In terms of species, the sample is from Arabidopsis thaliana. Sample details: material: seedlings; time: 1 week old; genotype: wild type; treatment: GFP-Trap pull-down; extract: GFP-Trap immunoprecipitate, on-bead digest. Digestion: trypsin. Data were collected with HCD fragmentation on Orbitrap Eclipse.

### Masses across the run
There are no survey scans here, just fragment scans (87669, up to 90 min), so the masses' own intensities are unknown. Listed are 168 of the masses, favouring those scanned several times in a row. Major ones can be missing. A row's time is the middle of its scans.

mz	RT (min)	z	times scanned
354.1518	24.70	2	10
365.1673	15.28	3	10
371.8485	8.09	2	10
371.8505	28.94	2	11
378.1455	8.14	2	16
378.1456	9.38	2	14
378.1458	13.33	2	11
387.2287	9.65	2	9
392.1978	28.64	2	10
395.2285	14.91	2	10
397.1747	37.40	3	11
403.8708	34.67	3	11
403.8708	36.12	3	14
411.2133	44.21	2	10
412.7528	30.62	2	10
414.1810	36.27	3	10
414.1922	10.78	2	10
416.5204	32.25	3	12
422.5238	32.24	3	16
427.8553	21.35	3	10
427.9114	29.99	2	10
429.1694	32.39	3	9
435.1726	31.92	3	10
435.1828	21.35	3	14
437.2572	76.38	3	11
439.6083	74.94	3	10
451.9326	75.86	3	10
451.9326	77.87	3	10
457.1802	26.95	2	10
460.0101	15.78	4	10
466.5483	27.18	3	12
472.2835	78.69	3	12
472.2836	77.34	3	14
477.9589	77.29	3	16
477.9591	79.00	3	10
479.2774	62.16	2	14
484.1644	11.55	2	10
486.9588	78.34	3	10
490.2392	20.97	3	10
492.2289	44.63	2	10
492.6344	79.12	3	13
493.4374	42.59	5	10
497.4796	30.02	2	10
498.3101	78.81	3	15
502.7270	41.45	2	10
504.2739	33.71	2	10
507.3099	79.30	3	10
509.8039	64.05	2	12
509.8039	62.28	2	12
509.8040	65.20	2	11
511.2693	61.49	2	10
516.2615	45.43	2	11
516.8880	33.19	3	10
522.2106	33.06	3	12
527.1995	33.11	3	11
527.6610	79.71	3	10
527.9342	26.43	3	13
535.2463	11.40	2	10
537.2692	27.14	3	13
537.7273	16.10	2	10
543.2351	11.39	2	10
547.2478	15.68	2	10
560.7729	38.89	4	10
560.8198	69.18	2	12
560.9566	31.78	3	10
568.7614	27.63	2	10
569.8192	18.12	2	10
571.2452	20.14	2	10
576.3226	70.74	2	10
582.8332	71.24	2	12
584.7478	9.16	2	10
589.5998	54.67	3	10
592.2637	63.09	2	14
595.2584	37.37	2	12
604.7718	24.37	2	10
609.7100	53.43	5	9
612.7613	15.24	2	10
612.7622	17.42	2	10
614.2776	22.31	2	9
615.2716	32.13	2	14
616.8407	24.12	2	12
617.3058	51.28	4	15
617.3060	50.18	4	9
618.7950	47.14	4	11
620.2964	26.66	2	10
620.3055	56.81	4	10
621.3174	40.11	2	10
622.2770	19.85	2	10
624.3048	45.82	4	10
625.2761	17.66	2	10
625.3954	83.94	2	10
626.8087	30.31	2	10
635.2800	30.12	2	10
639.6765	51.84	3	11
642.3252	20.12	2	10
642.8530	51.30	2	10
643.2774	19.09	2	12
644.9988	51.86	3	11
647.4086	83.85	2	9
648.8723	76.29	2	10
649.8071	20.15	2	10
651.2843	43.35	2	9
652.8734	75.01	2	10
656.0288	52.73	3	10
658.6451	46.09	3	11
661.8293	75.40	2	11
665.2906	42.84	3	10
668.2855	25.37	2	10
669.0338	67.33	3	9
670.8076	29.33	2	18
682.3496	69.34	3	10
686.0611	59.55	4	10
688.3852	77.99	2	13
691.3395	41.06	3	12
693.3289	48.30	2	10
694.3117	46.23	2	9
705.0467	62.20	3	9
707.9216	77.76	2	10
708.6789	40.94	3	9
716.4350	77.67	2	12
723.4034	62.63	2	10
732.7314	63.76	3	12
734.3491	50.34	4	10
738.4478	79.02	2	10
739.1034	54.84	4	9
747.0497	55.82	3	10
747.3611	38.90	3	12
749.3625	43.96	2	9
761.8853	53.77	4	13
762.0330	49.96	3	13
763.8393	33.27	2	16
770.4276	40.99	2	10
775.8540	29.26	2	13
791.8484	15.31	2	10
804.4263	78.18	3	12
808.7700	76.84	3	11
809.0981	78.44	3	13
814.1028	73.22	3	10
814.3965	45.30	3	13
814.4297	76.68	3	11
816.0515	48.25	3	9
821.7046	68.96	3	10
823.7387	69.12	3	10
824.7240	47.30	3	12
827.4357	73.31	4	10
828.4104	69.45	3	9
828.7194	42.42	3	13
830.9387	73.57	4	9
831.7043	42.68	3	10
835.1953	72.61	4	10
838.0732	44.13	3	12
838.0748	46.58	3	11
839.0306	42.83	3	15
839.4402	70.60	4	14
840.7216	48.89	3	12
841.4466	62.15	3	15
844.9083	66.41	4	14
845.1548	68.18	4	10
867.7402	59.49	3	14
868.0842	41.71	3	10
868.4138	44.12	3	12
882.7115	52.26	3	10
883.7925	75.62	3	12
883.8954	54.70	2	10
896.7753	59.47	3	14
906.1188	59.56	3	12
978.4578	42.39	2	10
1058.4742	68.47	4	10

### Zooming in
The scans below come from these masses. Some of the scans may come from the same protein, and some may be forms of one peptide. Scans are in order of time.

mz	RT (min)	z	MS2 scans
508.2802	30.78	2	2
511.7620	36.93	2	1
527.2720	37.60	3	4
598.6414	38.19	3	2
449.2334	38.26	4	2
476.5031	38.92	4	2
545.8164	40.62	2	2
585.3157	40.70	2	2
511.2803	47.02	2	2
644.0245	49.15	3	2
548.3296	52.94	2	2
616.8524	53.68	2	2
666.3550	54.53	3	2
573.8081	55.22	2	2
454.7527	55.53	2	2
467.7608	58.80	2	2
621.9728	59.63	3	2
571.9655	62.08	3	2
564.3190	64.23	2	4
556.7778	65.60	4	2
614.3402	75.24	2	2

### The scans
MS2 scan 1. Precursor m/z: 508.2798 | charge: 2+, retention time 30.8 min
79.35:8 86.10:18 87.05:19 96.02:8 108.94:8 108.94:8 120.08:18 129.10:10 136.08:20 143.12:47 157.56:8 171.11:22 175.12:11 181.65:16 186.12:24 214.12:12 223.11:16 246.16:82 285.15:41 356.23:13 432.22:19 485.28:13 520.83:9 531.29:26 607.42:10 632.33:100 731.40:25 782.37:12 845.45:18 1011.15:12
Match: GLNVTVADAR
Reliability: 99%
From: 1-deoxy-D-xylulose-5-phosphate synthase, chloroplastic (DXS, Q38854)
Labelled peaks: Imm-L/I 86.10, Imm-N 87.05, a2 143.12, b2 171.11, y1 175.12, internal NV-CO 186.12, internal NV 214.12, y2 246.16, b3 285.15, y4 432.22, y5 531.29, y6 632.33, y7 731.40, y8 845.45

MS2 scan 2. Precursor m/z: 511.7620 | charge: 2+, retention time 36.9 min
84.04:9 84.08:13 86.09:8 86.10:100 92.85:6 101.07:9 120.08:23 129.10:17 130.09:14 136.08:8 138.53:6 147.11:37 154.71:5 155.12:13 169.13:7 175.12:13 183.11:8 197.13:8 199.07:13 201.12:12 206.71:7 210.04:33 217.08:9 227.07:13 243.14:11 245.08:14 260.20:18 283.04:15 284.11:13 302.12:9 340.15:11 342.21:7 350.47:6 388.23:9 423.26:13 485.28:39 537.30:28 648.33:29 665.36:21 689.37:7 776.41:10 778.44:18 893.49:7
Match: EDLQNYIK
Reliability: 99%
From: Probable mitochondrial-processing peptidase subunit beta, mitochondrial (MPPbeta, Q42290)
Labelled peaks: Imm-E-H2O 84.04, Imm-K-NH3 84.08, Imm-L/I 86.10, Imm-Q 101.07, y1-H2O 129.10, y1-NH3 130.09, Imm-Y 136.08, y1 147.11, a2 217.08, b2-H2O 227.07, b2 245.08, y2 260.20, b3-H2O 340.15, y3 423.26, y4 537.30, y5-NH3 648.33, y5 665.36, y6 778.44

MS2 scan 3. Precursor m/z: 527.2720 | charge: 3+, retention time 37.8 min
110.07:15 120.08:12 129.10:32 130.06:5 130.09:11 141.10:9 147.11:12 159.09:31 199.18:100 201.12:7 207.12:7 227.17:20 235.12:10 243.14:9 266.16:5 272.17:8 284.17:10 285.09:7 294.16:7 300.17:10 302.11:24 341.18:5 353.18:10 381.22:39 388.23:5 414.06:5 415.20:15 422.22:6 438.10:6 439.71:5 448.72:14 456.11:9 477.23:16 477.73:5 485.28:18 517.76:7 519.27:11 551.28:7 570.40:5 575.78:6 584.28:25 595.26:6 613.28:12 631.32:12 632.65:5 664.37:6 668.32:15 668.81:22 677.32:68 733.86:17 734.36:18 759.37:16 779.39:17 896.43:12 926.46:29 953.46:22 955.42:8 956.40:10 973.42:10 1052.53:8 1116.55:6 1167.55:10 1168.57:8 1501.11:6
Match: ILWDVGHQSYPHK
Reliability: 99%
From: 1-deoxy-D-xylulose-5-phosphate synthase, chloroplastic (DXS, Q38854)
Labelled peaks: Imm-H 110.07, y1-H2O 129.10, y1-NH3 130.09, y1 147.11, Imm-W 159.09, a2 199.18, internal PH-CO 207.12, b2 227.17, internal PH 235.12, y2-H2O 266.16, internal LW-CO 272.17, y2 284.17, internal VGH 294.16, internal LW 300.17, internal WD 302.11, y3 381.22, internal LWD 415.20, y7-H2O++ 439.71, y7++ 448.72, y8++ 477.23, y9-H2O++ 517.76, y10++ 584.28, y5 631.32, y11-H2O++ 668.32, y11-NH3++ 668.81, y11++ 677.32, y12++ 733.86, y12++ isotope 734.36, y6 759.37, y7 896.43, y8 953.46, y9 1052.53, y10 1167.55

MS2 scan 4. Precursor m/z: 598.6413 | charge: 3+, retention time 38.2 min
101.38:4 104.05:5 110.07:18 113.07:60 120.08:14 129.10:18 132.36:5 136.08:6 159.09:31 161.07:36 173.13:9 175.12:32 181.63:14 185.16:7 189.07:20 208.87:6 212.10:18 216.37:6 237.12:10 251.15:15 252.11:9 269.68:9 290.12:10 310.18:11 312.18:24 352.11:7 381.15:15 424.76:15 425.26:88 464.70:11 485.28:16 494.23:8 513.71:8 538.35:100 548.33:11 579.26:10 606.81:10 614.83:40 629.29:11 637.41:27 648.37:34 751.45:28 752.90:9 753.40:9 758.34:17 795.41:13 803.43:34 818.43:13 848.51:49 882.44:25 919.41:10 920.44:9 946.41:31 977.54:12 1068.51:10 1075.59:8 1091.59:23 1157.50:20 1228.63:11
Match: GMTYLHNEPNVIIHR
Reliability: 99%
From: Serine/threonine-protein kinase VIK (VIK, Q9XI87)
Labelled peaks: Imm-M 104.05, Imm-H 110.07, Imm-Y 136.08, a2 161.07, y1 175.12, b2 189.07, internal PN 212.10, internal LH 251.15, internal HN 252.11, y4++ 269.68, b3 290.12, y2 312.18, y7++ 424.76, y3 425.26, b8-H2O++ 464.70, b9-NH3++ 513.71, y4 538.35, b10++ 579.26, y10++ 614.83, y5 637.41, y6 751.45, y12++ 752.90, y13++ 803.43, y7 848.51, b8 946.41, y8 977.54, y9 1091.59, b10 1157.50

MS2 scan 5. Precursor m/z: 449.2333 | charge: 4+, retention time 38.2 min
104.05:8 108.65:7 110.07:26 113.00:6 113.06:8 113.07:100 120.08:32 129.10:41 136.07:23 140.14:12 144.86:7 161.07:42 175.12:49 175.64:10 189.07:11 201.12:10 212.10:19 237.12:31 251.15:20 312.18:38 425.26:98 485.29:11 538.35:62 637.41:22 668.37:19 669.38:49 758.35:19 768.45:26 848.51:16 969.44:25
Same neutral mass as scan 4, at another charge and at about the same time. Shared peaks include scan 4's b2, y1, y2, y3, y4, y5 and y7.
Match: GMTYLHNEPNVIIHR
Reliability: 99%
From: Serine/threonine-protein kinase VIK (VIK, Q9XI87)
Labelled peaks: Imm-M 104.05, Imm-H 110.07, Imm-Y 136.07, a2 161.07, y1 175.12, b2 189.07, internal PN 212.10, internal LH 251.15, y2 312.18, y3 425.26, y4 538.35, y5 637.41, y7 848.51

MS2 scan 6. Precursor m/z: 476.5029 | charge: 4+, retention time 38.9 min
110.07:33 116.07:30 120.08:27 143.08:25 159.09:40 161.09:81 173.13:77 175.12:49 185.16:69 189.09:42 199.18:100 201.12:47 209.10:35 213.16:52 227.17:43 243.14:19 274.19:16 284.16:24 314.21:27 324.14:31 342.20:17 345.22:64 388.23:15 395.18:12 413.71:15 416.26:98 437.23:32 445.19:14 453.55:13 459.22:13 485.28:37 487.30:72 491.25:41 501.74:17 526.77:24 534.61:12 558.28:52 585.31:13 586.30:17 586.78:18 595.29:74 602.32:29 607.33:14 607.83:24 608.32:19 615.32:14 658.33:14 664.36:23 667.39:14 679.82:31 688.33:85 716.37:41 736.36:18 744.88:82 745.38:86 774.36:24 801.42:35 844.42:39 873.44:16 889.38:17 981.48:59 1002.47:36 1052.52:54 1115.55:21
Match: TSLILWHAHQNDAAAVR
Reliability: 99%
From: Serine/threonine-protein kinase VIK (VIK, Q9XI87)
Labelled peaks: Imm-H 110.07, internal AA 143.08, Imm-W 159.09, a2 161.09, internal SL-CO 173.13, y1 175.12, b2 189.09, internal LI-CO 199.18, internal SL 201.12, internal HA 209.10, internal LI 227.17, y2 274.19, b3-H2O 284.16, internal SLI 314.21, internal WH 324.14, y3 345.22, internal WHA 395.18, y8-H2O++ 413.71, y4 416.26, internal LWH 437.23, y12+++ 459.22, y5 487.30, y9++ 491.25, y10++ 526.77, y14+++ 534.61, y11-NH3++ 586.78, y11++ 595.29, y6 602.32, y12-NH3++ 679.82, y12++ 688.33, y7 716.37, y13-NH3++ 736.36, y13++ 744.88, y13++ isotope 745.38, y14++ 801.42, y8 844.42, y9 981.48, y10 1052.52

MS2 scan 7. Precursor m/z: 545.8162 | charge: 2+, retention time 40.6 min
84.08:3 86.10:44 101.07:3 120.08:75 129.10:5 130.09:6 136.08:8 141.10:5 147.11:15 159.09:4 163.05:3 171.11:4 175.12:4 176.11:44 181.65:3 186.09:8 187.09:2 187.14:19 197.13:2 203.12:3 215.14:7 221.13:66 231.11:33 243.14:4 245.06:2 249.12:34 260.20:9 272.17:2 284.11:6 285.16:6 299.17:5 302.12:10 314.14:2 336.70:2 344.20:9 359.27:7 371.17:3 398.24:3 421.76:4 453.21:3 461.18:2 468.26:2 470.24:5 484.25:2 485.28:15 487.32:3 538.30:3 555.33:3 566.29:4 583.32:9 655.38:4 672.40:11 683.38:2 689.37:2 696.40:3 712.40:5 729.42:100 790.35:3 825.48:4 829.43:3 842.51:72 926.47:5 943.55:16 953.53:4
Match: FTLGQGQVIK
Reliability: 99%
From: Peptidyl-prolyl cis-trans isomerase FKBP62 (FKBP62, Q38931)
Labelled peaks: Imm-K-NH3 84.08, Imm-L/I 86.10, Imm-Q 101.07, Imm-F 120.08, y1-H2O 129.10, y1-NH3 130.09, y1 147.11, internal LG 171.11, internal GQ 186.09, internal TL-CO 187.14, internal TL-H2O 197.13, internal TL 215.14, a2 221.13, b2-H2O 231.11, b2 249.12, y2 260.20, internal GQV 285.16, internal LGQ 299.17, internal QGQ 314.14, y6++ 336.70, b3-H2O 344.20, y3 359.27, internal GQGQ 371.17, internal GQVI 398.24, y8++ 421.76, y4 487.32, y6-NH3 655.38, y6 672.40, y7-NH3 712.40, y7 729.42, y8-NH3 825.48, y8 842.51, y9 943.55

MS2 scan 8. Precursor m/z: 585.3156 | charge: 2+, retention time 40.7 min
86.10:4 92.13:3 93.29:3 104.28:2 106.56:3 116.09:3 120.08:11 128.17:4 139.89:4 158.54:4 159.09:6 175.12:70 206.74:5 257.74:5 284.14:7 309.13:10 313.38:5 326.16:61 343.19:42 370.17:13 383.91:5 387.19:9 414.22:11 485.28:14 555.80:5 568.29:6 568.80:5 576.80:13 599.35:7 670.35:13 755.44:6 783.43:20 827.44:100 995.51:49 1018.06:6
Match: WRPMVLPDR
Reliability: 99%
From: 1-deoxy-D-xylulose-5-phosphate synthase, chloroplastic (DXS, Q38854)
Labelled peaks: Imm-L/I 86.10, Imm-W 159.09, y1 175.12, b2-NH3 326.16, b2 343.19, y3-NH3 370.17, y3 387.19, y7++ 414.22, parent-NH3++ 576.80, y5 599.35, b5 670.35, b6 783.43, y7 827.44, b8 995.51

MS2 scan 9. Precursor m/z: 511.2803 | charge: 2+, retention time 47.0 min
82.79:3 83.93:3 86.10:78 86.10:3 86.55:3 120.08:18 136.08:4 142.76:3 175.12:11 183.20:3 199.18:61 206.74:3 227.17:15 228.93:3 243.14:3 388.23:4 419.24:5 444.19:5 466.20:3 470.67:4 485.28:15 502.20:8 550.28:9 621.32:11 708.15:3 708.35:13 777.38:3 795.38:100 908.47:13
Match: LLSSAMMLR
Reliability: 99%
From: hypothetical protein (AT9943_LOCUS17567, A0A7G2F3G0) (or a close relative)
Labelled peaks: Imm-L/I 86.10, y1 175.12, a2 199.18, b2 227.17, y3 419.24, y4 550.28, y5 621.32, y6 708.35, y7-H2O 777.38, y7 795.38, y8 908.47

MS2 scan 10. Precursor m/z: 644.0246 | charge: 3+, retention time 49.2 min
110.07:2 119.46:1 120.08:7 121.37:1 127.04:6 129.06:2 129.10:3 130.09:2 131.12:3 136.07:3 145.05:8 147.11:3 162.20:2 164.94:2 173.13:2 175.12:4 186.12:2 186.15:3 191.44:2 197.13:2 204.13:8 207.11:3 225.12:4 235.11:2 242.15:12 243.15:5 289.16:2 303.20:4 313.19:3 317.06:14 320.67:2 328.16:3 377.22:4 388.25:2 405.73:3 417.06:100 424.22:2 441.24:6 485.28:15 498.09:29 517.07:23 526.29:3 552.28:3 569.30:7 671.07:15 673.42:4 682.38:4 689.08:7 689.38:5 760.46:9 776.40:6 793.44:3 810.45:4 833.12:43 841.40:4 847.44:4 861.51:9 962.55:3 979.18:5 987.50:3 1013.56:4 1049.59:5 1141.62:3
Match: LQAQGALAGASTTSSVVAAVK
Reliability: 99%
From: Mitochondrial carnitine/acylcarnitine carrier-like protein (BOU, Q93XM7)
Labelled peaks: y1-H2O 129.10, y1-NH3 130.09, y1 147.11, y4-NH3++ 186.12, b2-NH3 225.12, b2 242.15, b3 313.19, y4 388.25, b4-NH3 424.22, b4 441.24, b6-NH3 552.28, b6 569.30, y7 673.42, b7 682.38, y8 760.46, b9 810.45, y9 861.51, y10 962.55, y11 1049.59

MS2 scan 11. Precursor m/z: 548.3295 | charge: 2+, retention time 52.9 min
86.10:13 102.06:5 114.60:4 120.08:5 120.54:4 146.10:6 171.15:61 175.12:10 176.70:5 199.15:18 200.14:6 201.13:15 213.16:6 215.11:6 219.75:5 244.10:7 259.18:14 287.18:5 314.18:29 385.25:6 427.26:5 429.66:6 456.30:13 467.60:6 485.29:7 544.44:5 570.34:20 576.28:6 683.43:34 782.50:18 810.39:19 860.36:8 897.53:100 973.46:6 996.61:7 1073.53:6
Match: VVDVLNPLAR
Reliability: 99%
From: Chlorophyllide a oxygenase, chloroplastic (CAO, Q9MBA1)
Labelled peaks: Imm-L/I 86.10, a2 171.15, y1 175.12, b2 199.15, internal VL 213.16, internal VD 215.11, b3 314.18, internal VDVL 427.26, y4 456.30, y5 570.34, y6 683.43, y7 782.50, y8 897.53

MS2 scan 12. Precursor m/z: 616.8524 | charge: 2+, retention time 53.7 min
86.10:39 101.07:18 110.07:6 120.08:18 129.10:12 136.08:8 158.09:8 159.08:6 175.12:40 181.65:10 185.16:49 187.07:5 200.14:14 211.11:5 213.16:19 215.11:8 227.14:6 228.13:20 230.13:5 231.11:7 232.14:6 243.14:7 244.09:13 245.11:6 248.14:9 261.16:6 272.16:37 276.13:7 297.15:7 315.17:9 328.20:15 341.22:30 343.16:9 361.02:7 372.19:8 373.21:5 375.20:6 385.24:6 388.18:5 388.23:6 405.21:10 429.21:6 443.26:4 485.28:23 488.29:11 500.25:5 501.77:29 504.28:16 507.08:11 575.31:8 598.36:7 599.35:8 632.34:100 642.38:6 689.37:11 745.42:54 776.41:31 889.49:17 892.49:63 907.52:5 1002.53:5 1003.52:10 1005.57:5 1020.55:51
Match: IVQFLGAVTER
Reliability: 99%
From: Serine/threonine-protein kinase VIK (VIK, Q9XI87)
Labelled peaks: Imm-L/I 86.10, Imm-Q 101.07, Imm-F 120.08, y1-NH3 158.09, y1 175.12, a2 185.16, internal VQ-CO 200.14, b2 213.16, internal VQ 228.13, internal QF-CO 248.14, internal FL 261.16, internal AVT 272.16, internal QF 276.13, b3 341.22, y7++ 373.21, internal VQF 375.20, y3-NH3 388.18, y3 405.21, b4 488.29, y9-H2O++ 501.77, y4 504.28, y5 575.31, y6 632.34, y7 745.42, y8 892.49, y9-H2O 1002.53, y9-NH3 1003.52, y9 1020.55

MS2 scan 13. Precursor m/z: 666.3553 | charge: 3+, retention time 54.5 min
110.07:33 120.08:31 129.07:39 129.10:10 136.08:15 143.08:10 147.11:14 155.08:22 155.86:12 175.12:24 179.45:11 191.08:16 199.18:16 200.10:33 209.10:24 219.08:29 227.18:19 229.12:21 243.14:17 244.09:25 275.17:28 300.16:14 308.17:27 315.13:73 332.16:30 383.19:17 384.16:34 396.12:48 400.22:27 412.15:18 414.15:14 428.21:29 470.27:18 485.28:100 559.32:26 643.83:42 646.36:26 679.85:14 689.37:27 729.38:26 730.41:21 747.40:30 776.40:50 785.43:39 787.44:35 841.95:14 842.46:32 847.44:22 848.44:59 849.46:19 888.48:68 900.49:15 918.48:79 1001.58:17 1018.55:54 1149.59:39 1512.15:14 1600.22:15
Match: AGADIIVAHMGLTTSGNIGAK
Reliability: 99%
From: AT5G66420 protein (At5g66420, Q9FJZ7)
Labelled peaks: Imm-H 110.07, b2 129.07, y1-H2O 129.10, y1 147.11, b3 200.10, internal GAD 244.09, y3 275.17, internal VAH 308.17, b4 315.13, a5 400.22, b5 428.21, y6 559.32, y13++ 643.83, y7 646.36, y8-H2O 729.38, y8 747.40, y16-H2O++ 776.40, y16++ 785.43, y17++ 841.95, y9 848.44, y11 1018.55, b12 1149.59

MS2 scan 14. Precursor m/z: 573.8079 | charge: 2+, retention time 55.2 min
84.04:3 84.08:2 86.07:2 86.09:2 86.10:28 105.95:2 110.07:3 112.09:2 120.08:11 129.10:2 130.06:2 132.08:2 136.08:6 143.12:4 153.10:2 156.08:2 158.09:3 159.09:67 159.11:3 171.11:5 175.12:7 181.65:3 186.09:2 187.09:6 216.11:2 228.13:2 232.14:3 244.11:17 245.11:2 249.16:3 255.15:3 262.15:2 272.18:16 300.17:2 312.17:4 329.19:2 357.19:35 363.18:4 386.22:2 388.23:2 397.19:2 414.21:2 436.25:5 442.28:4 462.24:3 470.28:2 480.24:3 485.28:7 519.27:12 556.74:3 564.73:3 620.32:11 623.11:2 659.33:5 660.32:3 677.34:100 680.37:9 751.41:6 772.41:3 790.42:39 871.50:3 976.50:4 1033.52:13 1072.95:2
Match: IGWIGTGVMGR
Reliability: 99%
From: Probable 3-hydroxyisobutyrate dehydrogenase-like 1, mitochondrial (At4g29120, Q9SZE1)
Labelled peaks: Imm-L/I 86.10, Imm-R-NH3 112.09, a2 143.12, b2-H2O 153.10, y1-NH3 158.09, Imm-W 159.09, b2 171.11, y1 175.12, internal GW-CO 216.11, y2 232.14, internal GW 244.11, internal WI-CO 272.18, internal WI 300.17, b3 357.19, y3 363.18, internal GWIG 414.21, a4 442.28, y4 462.24, b4 470.28, y9-NH3++ 480.24, y5 519.27, y6 620.32, y7-H2O 659.33, y7-NH3 660.32, y7 677.34, y8-H2O 772.41, y8 790.42, y9 976.50, y10 1033.52

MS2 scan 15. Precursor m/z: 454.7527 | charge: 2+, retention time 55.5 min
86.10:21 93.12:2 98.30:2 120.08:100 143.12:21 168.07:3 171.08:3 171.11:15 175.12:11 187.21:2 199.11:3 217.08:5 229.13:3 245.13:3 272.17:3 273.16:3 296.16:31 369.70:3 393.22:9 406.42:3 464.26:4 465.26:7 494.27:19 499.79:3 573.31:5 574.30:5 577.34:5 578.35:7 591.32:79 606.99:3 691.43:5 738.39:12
Match: GLFPTFAR
Reliability: 99%
From: Mitochondrial carnitine/acylcarnitine carrier-like protein (BOU, Q93XM7)
Labelled peaks: Imm-L/I 86.10, Imm-F 120.08, a2 143.12, b2 171.11, y1 175.12, internal PT 199.11, y2-NH3 229.13, internal FP 245.13, y5++ 296.16, y6++ 369.70, y3 393.22, y4 494.27, y5-H2O 573.31, y5-NH3 574.30, y5 591.32, y6 738.39

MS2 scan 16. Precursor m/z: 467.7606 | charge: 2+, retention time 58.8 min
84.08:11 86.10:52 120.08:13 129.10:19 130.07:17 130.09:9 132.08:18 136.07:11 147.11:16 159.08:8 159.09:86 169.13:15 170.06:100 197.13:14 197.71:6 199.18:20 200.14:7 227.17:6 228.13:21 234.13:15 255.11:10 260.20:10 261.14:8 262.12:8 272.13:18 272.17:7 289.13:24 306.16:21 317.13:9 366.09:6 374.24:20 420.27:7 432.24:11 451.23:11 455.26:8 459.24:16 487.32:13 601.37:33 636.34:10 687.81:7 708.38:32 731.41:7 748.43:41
Match: WFNLNLK
Reliability: 99%
From: Chaperone protein dnaJ 15 (ATJ15, Q9ZSY2)
Labelled peaks: Imm-K-NH3 84.08, Imm-L/I 86.10, Imm-F 120.08, y1-H2O 129.10, y1-NH3 130.09, y1 147.11, Imm-W 159.09, internal NL-CO 200.14, internal NL 228.13, y2 260.20, a2 306.16, y3 374.24, parent-NH3++ 459.24, y4 487.32, y5 601.37, y6-NH3 731.41, y6 748.43

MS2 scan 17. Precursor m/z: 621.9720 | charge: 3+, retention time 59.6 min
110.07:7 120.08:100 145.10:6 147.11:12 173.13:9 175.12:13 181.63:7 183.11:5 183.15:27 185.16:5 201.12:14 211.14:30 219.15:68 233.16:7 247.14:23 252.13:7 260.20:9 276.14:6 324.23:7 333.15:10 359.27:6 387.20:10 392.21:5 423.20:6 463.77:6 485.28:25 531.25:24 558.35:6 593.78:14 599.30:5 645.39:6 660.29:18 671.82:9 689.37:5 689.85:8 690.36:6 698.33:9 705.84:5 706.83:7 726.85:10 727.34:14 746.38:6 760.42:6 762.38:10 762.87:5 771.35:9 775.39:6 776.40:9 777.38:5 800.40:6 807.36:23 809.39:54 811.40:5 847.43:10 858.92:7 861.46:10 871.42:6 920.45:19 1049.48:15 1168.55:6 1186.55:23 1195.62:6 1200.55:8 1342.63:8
Match: FVFQGVHEIFEGSPDR
Reliability: 99%
From: a variant or close relative of CobW C-terminal domain-containing protein (At1g80480, A0A654ESB2)
Labelled peaks: Imm-H 110.07, Imm-F 120.08, y1 175.12, a2 219.15, b2 247.14, internal FQ 276.14, internal FQG 333.15, y3 387.20, internal GVHE 423.20, y5 531.25, y10++ 593.78, y6 660.29, y12++ 671.82, y13-H2O++ 726.85, y13-NH3++ 727.34, y7 807.36, y14++ 809.39, y15++ 858.92, y8 920.45, y9 1049.48, y10-H2O 1168.55, y10 1186.55, y12 1342.63

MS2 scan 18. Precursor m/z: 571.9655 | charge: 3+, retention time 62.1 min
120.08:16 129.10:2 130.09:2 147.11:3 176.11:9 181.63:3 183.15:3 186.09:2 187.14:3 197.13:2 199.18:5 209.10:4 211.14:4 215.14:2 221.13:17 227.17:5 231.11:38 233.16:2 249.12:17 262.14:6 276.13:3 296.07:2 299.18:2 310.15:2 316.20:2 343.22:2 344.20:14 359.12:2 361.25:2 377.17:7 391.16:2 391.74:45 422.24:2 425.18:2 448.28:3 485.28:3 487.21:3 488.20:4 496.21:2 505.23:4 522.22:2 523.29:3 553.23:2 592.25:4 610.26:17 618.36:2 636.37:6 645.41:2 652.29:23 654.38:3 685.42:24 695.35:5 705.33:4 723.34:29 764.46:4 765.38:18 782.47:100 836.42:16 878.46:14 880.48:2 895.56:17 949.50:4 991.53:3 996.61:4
Match: AHTDAGGIILLFQDDK
Reliability: 75%
Other possibilities: AHTDAGGLILLFQDDK (prob. 20%)
These differ only by I and L, which have the same mass.
From: 1-aminocyclopropane-1-carboxylate oxidase 2 (ACO2, Q41931) (or a close relative)
Labelled peaks under the best match: Imm-F 120.08, y1-H2O 129.10, y1-NH3 130.09, y1 147.11, b2 209.10, y2 262.14, b3 310.15, internal QDD 359.12, y3 377.17, internal FQD 391.16, b4 425.18, y4-H2O 487.21, y4-NH3 488.20, b5 496.21, y4 505.23, b6 553.23, b7-H2O 592.25, b7 610.26, y5 652.29, a8 695.35, b8-H2O 705.33, b8 723.34, y6 765.38, b9 836.42, y7 878.46, b10 949.50, y8 991.53
Further peaks fit a co-eluting peptide: FTLPPNLTLK, 2+, precursor 572.34. Ions: b2 249.12, y3 361.25, y6 685.42, y7 782.47, y8 895.56, y9 996.61

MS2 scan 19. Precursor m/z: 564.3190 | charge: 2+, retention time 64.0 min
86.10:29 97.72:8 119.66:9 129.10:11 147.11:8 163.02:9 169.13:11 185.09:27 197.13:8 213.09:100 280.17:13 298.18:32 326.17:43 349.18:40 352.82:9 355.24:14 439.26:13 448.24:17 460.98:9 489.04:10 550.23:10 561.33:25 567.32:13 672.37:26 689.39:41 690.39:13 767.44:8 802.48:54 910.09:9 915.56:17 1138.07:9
Match: DPLLIEDGKK
Reliability: 90%
From: hypothetical protein (AN1_LOCUS7278, A0A654F247)
Labelled peaks: Imm-L/I 86.10, y1-H2O 129.10, y1 147.11, a2 185.09, b2 213.09, a3 298.18, b3 326.17, b4 439.26, y6-NH3 672.37, y6 689.39, y7 802.48, y8 915.56

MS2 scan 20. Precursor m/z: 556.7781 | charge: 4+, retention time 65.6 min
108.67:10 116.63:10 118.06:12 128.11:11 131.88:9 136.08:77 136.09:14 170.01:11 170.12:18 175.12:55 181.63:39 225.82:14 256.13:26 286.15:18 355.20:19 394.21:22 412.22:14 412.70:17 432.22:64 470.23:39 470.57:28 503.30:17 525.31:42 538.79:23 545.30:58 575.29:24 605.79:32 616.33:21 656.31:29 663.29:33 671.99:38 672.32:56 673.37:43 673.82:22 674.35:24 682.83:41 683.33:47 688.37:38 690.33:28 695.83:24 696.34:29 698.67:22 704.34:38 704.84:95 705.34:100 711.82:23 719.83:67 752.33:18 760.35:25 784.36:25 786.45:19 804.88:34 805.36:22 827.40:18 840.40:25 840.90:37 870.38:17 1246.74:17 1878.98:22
Match: not identified

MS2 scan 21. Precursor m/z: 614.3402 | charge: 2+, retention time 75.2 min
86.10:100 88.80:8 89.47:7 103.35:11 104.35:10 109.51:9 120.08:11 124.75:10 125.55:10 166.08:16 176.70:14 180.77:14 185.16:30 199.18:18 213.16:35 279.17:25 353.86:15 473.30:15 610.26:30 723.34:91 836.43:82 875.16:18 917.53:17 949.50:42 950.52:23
Match: AHTDAGGIILLF
Reliability: 45%
Other possibilities: AHTDAGGLILLF (prob. 45%)
These differ only by I and L, which have the same mass.
From: 1-aminocyclopropane-1-carboxylate oxidase 2 (ACO2, Q41931) (or a close relative)
Labelled peaks under the best match: Imm-L/I 86.10, Imm-F 120.08, y1 166.08, y2 279.17, b7 610.26, b8 723.34, b9 836.43

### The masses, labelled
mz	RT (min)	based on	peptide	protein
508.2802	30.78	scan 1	GLNVTVADAR	DXS
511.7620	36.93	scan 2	EDLQNYIK	MPPbeta
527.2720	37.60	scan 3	ILWDVGHQSYPHK	DXS
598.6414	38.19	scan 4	GMTYLHNEPNVIIHR	VIK
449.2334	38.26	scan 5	GMTYLHNEPNVIIHR	VIK
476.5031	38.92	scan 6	TSLILWHAHQNDAAAVR	VIK
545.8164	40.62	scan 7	FTLGQGQVIK	FKBP62
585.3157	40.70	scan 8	WRPMVLPDR	DXS
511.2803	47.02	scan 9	LLSSAMMLR	hypothetical protein (A0A7G2F3G0) (or a close relative)
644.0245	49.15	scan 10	LQAQGALAGASTTSSVVAAVK	BOU
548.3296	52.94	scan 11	VVDVLNPLAR	CAO
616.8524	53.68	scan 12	IVQFLGAVTER	VIK
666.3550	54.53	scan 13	AGADIIVAHMGLTTSGNIGAK	AT5G66420 protein (Q9FJZ7)
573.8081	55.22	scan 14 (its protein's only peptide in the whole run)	IGWIGTGVMGR	At4g29120 (rests on one peptide)
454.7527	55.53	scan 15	GLFPTFAR	BOU
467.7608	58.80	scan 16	WFNLNLK	ATJ15
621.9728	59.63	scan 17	FVFQGVHEIFEGSPDR	a variant or close relative of CobW C-terminal domain-containing protein (A0A654ESB2)
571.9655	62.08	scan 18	AHTDAGGIILLFQDDK (I or L uncertain)	ACO2 (or a close relative)
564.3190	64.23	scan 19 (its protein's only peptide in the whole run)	DPLLIEDGKK	hypothetical protein (A0A654F247) (rests on one peptide)
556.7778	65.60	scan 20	unassigned	-
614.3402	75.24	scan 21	AHTDAGGIILLF (I or L uncertain)	ACO2 (or a close relative)

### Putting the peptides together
- Scans 1, 3 and 8: 3 peptides of 1-deoxy-D-xylulose-5-phosphate synthase, chloroplastic (DXS, Q38854). These scans cover residues 140-152, 612-621 and 672-680 of its 717 residues.
- Scans 4, 5, 6 and 12: 3 peptides of Serine/threonine-protein kinase VIK (VIK, Q9XI87). These scans cover residues 38-54, 220-230 and 270-284 of its 438 residues.
- Scans 10 and 15: 2 peptides of Mitochondrial carnitine/acylcarnitine carrier-like protein (BOU, Q93XM7). These scans cover residues 132-152 and 176-183 of its 300 residues.
- Scans 18 and 21: 2 peptides of 1-aminocyclopropane-1-carboxylate oxidase 2 (ACO2, Q41931). These scans cover residues 179-194 of its 320 residues. Each could also come from a close relative.